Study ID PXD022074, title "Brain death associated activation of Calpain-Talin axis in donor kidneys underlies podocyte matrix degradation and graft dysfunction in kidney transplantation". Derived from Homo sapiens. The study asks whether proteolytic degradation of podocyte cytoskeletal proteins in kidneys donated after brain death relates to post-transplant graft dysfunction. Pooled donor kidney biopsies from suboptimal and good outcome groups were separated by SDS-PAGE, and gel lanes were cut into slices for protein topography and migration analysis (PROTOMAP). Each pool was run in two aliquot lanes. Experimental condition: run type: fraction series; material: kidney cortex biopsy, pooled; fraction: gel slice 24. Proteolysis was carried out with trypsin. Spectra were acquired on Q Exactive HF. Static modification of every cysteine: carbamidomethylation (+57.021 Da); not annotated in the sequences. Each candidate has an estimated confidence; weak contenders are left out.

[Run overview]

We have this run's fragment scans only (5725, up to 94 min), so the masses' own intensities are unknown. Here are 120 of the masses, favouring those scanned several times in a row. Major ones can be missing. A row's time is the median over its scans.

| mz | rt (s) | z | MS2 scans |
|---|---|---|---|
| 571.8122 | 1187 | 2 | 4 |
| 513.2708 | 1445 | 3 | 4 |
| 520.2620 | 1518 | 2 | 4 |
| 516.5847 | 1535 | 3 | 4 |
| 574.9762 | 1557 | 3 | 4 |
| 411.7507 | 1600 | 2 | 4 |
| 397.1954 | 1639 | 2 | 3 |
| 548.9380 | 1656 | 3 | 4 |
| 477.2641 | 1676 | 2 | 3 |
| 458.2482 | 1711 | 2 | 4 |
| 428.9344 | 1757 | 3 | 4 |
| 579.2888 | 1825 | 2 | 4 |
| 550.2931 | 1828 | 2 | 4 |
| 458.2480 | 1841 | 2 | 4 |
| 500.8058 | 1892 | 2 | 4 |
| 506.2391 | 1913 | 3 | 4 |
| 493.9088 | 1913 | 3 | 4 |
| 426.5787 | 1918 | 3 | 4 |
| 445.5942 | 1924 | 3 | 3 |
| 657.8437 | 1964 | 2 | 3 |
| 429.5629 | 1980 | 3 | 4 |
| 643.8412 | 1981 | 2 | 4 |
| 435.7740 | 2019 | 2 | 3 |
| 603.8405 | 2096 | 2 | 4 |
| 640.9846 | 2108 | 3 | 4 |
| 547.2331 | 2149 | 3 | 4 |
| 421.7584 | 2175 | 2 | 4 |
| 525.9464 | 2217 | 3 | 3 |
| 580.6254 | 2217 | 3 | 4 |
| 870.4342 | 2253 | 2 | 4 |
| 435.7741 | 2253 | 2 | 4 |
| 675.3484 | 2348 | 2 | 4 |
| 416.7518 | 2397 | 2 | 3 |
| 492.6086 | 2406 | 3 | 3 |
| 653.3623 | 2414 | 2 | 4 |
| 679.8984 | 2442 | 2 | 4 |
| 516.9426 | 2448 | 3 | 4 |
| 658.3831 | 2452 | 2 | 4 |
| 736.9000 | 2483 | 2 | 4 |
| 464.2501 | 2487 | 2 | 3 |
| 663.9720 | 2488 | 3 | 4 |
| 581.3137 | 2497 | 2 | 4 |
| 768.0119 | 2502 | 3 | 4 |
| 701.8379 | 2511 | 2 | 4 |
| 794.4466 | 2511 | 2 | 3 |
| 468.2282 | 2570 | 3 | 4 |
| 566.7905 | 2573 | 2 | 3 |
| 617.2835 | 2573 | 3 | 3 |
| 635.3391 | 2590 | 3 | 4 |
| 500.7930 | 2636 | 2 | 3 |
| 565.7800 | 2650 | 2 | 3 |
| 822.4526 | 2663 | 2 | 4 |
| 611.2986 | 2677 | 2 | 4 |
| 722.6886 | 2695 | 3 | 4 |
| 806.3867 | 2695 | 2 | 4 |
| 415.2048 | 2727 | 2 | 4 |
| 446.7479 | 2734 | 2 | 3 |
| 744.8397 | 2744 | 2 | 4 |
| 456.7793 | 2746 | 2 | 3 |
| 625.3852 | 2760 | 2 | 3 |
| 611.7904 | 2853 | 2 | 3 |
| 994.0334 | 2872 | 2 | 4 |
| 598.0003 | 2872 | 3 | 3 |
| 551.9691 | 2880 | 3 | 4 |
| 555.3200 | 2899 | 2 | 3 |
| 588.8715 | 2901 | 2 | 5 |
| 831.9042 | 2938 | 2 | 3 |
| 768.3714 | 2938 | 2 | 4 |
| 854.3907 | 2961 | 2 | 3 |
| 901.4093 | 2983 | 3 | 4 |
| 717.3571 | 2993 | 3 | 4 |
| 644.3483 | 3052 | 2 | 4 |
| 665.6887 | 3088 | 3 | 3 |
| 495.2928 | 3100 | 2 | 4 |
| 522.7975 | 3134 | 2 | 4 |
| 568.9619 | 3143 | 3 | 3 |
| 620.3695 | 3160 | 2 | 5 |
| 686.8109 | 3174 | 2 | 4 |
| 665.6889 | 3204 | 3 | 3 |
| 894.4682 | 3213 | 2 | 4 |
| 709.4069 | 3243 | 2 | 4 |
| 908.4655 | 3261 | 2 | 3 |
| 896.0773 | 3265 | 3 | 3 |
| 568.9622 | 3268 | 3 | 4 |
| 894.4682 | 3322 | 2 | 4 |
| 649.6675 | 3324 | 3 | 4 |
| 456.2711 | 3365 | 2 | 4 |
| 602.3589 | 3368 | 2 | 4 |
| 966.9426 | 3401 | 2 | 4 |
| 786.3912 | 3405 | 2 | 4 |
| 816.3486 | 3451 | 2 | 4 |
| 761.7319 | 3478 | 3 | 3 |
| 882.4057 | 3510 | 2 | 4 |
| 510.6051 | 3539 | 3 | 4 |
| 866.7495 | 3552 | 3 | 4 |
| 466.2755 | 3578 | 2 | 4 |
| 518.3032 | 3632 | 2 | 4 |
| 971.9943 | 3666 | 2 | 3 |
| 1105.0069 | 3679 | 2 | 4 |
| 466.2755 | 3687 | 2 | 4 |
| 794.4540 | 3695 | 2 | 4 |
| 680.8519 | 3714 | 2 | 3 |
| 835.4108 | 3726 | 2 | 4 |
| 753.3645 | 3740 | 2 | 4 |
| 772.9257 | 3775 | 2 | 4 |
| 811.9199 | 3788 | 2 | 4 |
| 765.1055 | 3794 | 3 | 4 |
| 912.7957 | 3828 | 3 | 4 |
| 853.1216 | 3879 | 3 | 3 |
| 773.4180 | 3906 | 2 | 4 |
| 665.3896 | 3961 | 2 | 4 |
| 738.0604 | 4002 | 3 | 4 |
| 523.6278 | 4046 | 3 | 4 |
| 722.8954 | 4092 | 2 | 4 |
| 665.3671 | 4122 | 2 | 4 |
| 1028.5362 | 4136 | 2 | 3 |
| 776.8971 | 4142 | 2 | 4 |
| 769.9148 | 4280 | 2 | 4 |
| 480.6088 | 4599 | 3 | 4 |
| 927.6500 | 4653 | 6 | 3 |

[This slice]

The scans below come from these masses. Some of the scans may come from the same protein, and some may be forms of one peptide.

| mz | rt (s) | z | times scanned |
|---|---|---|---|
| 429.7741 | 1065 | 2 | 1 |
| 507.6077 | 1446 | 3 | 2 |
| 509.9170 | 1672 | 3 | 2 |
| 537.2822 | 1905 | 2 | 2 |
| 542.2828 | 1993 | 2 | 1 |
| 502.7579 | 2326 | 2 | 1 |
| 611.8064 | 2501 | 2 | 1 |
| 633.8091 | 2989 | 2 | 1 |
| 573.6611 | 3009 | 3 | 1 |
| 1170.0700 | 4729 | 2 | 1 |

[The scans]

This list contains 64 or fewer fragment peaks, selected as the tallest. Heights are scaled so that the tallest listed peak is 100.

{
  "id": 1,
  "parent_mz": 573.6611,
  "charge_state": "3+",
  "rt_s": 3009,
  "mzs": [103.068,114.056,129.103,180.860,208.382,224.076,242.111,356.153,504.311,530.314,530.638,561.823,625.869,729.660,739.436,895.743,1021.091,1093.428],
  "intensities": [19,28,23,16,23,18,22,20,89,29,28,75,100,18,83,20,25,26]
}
Candidates, best first:
1. [Acetyl]-AQNLKDLAGRLPAGPR: 90%
Source protein: Prohibitin-2 (PHB2, Q99623)
Marked peaks: 504.311 y10++, 561.823 y11++, 625.869 y12++, 739.436 y14++, 114.056 b1, 242.111 b2, 356.153 b3

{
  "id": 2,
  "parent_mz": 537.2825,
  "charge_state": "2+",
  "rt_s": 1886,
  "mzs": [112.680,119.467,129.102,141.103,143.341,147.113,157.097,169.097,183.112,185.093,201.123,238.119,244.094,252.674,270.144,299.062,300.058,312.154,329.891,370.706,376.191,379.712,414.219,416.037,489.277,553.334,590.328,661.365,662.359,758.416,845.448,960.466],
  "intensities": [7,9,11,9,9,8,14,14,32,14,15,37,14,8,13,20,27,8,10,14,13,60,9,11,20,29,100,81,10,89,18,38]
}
Candidates, best first:
1. LDSPSRSPSK: 99%
Source protein: Phospholipid transfer protein C2CD2L (C2CD2L, O14523)
Marked peaks: 147.113 y1, 661.365 y6, 758.416 y7, 379.712 y7++, 845.448 y8, 129.102 y1-H2O, 370.706 y7-H2O++, 414.219 y8-H2O++, 201.123 a2, 157.097 internal SP-CO, 185.093 internal SP

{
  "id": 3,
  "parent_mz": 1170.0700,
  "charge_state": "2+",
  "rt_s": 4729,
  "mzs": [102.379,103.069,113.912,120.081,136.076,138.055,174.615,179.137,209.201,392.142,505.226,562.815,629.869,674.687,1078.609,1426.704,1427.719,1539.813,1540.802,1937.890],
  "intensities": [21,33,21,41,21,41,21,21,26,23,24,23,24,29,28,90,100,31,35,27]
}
Candidates, best first:
1. MDFELYLGYEYVTALQN[Deamidated]LR: 30%
2. MDFELYLGYEYVTALQ[Deamidated]NLR: 25%
3. other: 45%
The peaks do not settle the modification site.
Source protein: Serotransferrin (TF, Q29443, Bos taurus), a common contaminant, if the peptide is right
Marked peaks (best match): 1078.609 y9, 1427.719 y12, 1540.802 y13, 392.142 internal DFE, 505.226 internal DFEL, 120.081 imm. F, 136.076 imm. Y

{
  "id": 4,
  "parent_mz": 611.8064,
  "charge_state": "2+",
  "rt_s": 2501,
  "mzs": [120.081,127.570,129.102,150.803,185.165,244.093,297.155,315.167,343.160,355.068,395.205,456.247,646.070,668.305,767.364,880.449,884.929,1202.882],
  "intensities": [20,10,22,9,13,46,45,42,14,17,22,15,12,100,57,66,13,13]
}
Candidates, best first:
1. ADGVLVGTDGRY: 90%
Source protein: PDZK1-interacting protein 1 (PDZK1IP1, Q13113)
Marked peaks: 395.205 y3, 668.305 y6, 767.364 y7, 880.449 y8, 244.093 b3, 343.160 b4, 456.247 b5, 315.167 a4

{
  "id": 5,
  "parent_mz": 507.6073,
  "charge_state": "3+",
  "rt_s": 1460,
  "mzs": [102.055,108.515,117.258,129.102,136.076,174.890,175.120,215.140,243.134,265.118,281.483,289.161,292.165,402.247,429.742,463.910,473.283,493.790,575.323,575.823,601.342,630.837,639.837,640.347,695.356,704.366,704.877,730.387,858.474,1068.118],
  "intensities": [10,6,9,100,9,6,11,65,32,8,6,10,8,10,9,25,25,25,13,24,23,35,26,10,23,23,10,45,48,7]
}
Candidates, best first:
1. LEEYKKEQAINR: 99%
Source protein: Small integral membrane protein 20 (SMIM20, Q8N5G0)
Marked peaks: 175.120 y1, 289.161 y2, 402.247 y3, 473.283 y4, 601.342 y5, 730.387 y6, 858.474 y7, 429.742 y7++, 493.790 y8++, 575.323 y9++, 639.837 y10++, 704.366 y11++, 243.134 b2, 630.837 y10-H2O++, 695.356 y11-H2O++, 215.140 a2, 292.165 internal YK, 102.055 imm. E, 136.076 imm. Y

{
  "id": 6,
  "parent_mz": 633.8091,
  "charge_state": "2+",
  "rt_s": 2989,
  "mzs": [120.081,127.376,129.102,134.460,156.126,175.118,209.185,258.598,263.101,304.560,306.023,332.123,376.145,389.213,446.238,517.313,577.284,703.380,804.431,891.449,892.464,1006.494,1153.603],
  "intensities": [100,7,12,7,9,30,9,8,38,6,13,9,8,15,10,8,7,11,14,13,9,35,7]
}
Candidates, best first:
1. [Acetyl]-AFDSTWKVDR: 99%
Source protein: Fatty acid-binding protein, intestinal (FABP2, P12104)
Marked peaks: 175.118 y1, 389.213 y3, 517.313 y4, 703.380 y5, 804.431 y6, 446.238 y7++, 1006.494 y8, 577.284 y9++, 376.145 b3, 263.101 internal FD, 120.081 imm. F

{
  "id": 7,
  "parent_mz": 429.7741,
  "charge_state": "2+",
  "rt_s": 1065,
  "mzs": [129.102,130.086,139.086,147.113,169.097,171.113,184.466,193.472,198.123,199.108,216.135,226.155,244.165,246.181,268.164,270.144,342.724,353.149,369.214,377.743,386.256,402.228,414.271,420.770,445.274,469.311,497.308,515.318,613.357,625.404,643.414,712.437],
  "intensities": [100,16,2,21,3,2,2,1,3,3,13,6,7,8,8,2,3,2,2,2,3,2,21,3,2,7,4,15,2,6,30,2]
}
Candidates, best first:
1. SKKTPAVK: 99%
Source protein: ATP synthase F(0) complex subunit k, mitochondrial (ATP5MK, Q96IX5)
Marked peaks: 147.113 y1, 246.181 y2, 414.271 y4, 515.318 y5, 643.414 y6, 386.256 y7++, 216.135 b2, 445.274 b4, 613.357 b6, 712.437 b7, 129.102 y1-H2O, 130.086 y1-NH3, 497.308 y5-H2O, 625.404 y6-H2O, 377.743 y7-NH3++, 198.123 b2-H2O, 199.108 b2-NH3, 420.770 p-H2O++, 169.097 internal PA, 171.113 internal AV, 268.164 internal PAV, 270.144 internal TPA, 369.214 internal TPAV

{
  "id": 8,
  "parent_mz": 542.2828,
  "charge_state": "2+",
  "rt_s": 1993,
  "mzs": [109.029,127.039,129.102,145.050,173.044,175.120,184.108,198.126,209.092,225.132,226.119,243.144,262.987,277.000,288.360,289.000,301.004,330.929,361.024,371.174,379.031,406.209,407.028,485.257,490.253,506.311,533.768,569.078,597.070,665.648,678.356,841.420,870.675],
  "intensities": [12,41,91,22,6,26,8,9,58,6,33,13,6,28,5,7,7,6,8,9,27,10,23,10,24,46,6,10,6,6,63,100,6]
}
Candidates, best first:
1. NKYGDAFIR: 99%
Source protein: U6 snRNA-associated Sm-like protein LSm6 (LSM6, P62312)
Marked peaks: 175.120 y1, 506.311 y4, 678.356 y6, 841.420 y7, 485.257 y8++, 243.144 b2, 406.209 b3, 225.132 b2-H2O, 226.119 b2-NH3, 533.768 p-NH3++

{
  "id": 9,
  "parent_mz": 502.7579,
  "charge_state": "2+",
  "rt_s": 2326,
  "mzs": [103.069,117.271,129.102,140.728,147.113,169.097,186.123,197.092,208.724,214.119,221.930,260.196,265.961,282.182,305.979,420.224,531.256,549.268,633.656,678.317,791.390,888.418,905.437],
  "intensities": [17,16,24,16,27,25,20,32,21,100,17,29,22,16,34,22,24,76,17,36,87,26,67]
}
Candidates, best first:
1. VNLEECLK: 99%
Source protein: Desmocollin-1 (DSC1, Q08554), a common contaminant
Marked peaks: 147.113 y1, 260.196 y2, 420.224 y3, 549.268 y4, 678.317 y5, 791.390 y6, 905.437 y7, 214.119 b2, 129.102 y1-H2O, 531.256 y4-H2O, 888.418 y7-NH3, 197.092 b2-NH3, 186.123 a2

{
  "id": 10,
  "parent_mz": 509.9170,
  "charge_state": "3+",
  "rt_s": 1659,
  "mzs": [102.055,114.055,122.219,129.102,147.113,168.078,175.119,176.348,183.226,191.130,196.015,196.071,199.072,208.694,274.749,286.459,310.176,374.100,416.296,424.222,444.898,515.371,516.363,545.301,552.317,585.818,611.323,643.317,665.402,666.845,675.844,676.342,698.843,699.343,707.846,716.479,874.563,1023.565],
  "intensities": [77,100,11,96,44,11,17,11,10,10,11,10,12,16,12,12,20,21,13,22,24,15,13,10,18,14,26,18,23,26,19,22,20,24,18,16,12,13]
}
Candidates, best first:
1. [Acetyl]-AEDM[Oxidation]ETKIKNYK: 99%
Source protein: Cytochrome c oxidase subunit 6B1 (COX6B1, P14854)
Marked peaks: 147.113 y1, 310.176 y2, 424.222 y3, 552.317 y4, 665.402 y5, 1023.565 y8, 585.818 y9++, 643.317 y10++, 707.846 y11++, 114.055 b1, 129.102 y1-H2O, 611.323 y10-CH4SO++, 698.843 y11-H2O++, 699.343 y11-NH3++, 102.055 imm. E

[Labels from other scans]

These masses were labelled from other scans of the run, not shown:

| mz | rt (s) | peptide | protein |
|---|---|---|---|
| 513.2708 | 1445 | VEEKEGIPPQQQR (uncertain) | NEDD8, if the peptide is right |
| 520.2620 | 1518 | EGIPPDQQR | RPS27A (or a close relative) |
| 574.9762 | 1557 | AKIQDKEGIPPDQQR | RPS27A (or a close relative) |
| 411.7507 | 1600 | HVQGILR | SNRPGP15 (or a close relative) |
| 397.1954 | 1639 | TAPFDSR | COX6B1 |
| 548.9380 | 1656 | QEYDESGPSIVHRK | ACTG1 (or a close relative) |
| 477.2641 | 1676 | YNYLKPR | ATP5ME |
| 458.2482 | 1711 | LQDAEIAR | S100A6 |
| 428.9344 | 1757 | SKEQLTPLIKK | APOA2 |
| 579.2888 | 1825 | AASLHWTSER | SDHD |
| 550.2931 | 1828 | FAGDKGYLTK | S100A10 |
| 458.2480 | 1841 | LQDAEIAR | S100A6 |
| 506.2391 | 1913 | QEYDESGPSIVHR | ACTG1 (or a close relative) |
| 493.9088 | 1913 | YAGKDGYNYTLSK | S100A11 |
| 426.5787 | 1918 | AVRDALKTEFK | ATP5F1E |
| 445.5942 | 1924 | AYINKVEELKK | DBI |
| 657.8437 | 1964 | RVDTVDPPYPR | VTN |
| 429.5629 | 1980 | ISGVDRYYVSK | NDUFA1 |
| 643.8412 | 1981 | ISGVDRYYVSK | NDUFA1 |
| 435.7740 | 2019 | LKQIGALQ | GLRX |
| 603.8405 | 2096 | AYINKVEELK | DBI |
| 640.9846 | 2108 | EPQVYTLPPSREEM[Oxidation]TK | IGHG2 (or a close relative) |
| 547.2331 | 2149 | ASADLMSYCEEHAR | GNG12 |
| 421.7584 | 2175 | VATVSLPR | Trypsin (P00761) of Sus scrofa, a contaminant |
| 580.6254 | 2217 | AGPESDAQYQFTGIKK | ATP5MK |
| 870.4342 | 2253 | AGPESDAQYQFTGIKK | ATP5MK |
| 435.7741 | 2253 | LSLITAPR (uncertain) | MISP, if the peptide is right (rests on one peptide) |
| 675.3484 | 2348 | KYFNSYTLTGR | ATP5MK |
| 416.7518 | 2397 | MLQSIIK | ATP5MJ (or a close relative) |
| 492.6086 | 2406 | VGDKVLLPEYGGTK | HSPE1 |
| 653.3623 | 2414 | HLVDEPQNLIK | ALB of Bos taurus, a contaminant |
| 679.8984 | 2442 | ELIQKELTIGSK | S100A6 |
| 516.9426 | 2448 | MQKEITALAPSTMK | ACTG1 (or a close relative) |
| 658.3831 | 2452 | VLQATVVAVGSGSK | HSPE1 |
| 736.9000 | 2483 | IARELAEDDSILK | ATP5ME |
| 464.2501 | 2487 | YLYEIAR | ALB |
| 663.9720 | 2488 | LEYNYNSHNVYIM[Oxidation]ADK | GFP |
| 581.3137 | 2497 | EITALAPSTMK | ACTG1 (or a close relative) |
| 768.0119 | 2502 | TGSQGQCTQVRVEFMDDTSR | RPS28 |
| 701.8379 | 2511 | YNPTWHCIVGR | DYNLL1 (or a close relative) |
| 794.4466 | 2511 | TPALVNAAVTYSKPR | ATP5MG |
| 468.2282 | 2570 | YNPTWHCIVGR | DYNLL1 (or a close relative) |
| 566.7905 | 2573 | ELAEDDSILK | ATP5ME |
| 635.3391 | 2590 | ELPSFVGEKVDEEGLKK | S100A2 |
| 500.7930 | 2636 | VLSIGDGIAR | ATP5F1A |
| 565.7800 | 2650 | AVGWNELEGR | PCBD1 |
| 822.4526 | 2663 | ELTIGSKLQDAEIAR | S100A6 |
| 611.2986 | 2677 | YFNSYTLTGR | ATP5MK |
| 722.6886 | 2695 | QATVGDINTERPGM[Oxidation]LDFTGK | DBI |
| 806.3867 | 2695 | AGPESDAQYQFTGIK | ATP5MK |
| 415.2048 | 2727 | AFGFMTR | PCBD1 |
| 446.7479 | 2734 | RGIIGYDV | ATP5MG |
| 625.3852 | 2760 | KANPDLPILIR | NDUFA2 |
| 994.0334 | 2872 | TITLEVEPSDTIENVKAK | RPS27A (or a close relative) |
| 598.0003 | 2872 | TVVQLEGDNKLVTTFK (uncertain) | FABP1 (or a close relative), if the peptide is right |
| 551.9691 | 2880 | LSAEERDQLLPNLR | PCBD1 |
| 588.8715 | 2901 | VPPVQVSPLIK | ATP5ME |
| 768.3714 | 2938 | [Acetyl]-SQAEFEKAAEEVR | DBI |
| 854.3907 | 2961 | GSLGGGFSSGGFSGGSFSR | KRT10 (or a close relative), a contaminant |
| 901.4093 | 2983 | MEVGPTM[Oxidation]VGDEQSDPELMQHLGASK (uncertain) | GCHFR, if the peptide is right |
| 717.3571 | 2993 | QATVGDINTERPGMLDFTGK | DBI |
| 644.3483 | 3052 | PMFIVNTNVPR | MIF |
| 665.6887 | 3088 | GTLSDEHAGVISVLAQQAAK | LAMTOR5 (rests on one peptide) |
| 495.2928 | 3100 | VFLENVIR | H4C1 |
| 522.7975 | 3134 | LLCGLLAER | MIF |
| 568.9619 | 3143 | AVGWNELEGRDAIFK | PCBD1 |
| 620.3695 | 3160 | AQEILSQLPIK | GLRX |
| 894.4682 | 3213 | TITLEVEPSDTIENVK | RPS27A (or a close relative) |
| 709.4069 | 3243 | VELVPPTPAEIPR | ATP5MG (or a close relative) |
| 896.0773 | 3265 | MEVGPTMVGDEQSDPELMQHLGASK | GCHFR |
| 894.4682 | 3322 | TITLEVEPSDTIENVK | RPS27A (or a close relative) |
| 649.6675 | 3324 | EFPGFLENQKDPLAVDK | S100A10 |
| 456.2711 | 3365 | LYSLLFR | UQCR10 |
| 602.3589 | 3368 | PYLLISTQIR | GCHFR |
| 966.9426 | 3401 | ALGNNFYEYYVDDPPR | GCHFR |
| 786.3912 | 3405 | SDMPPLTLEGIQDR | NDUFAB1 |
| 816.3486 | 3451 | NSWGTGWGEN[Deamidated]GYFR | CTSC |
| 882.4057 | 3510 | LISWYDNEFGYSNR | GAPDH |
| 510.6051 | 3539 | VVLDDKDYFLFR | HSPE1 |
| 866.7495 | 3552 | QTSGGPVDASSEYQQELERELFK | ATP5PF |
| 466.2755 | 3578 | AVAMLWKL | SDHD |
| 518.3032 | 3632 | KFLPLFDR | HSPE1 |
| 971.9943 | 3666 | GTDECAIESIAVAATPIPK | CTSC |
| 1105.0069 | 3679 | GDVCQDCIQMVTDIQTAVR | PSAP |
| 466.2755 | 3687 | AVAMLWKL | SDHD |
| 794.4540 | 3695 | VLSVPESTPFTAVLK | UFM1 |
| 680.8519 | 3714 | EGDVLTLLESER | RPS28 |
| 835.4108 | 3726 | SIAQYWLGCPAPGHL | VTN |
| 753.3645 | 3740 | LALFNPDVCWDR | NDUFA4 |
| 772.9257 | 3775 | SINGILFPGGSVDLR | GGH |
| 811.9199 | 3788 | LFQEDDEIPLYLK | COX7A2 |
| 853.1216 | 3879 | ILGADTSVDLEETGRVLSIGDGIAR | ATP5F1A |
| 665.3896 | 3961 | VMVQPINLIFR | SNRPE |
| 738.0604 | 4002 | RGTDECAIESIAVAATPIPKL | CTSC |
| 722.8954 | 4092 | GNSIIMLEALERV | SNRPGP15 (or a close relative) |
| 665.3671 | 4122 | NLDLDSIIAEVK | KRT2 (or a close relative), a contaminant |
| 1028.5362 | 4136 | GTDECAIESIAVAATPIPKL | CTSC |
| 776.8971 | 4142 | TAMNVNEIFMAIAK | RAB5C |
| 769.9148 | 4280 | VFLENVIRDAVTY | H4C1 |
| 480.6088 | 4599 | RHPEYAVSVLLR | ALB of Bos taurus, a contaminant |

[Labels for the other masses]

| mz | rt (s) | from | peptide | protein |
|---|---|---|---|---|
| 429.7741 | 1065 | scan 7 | SKKTPAVK | ATP5MK |
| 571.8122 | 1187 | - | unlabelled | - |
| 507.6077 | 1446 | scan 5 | LEEYKKEQAINR | SMIM20 |
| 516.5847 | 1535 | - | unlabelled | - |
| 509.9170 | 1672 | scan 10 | [Acetyl]-AEDM[Oxidation]ETKIKNYK | COX6B1 |
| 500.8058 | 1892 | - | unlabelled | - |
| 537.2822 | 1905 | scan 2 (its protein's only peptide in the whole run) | LDSPSRSPSK | C2CD2L (rests on one peptide) |
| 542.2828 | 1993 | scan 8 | NKYGDAFIR | LSM6 |
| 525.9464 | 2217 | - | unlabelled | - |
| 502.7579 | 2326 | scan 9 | VNLEECLK | DSC1, a contaminant |
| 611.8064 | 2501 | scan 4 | ADGVLVGTDGRY | PDZK1IP1 |
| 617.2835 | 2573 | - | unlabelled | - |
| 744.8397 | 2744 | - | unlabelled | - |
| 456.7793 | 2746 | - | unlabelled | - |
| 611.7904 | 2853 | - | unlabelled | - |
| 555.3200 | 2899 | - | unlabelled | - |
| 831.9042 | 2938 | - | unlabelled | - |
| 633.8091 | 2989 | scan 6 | [Acetyl]-AFDSTWKVDR | FABP2 |
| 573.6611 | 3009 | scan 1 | [Acetyl]-AQNLKDLAGRLPAGPR | PHB2 |
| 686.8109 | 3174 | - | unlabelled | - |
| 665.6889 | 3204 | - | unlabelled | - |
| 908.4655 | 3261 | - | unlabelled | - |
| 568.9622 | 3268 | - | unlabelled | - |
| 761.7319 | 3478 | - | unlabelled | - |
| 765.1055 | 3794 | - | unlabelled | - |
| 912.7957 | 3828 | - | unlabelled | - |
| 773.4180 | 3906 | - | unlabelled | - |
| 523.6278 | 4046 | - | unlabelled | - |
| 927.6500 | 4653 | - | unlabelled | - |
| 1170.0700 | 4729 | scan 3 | MDFELYLGYEYVTALQN[Deamidated]LR (only a guess) | TF of Bos taurus, a contaminant, if the peptide is right |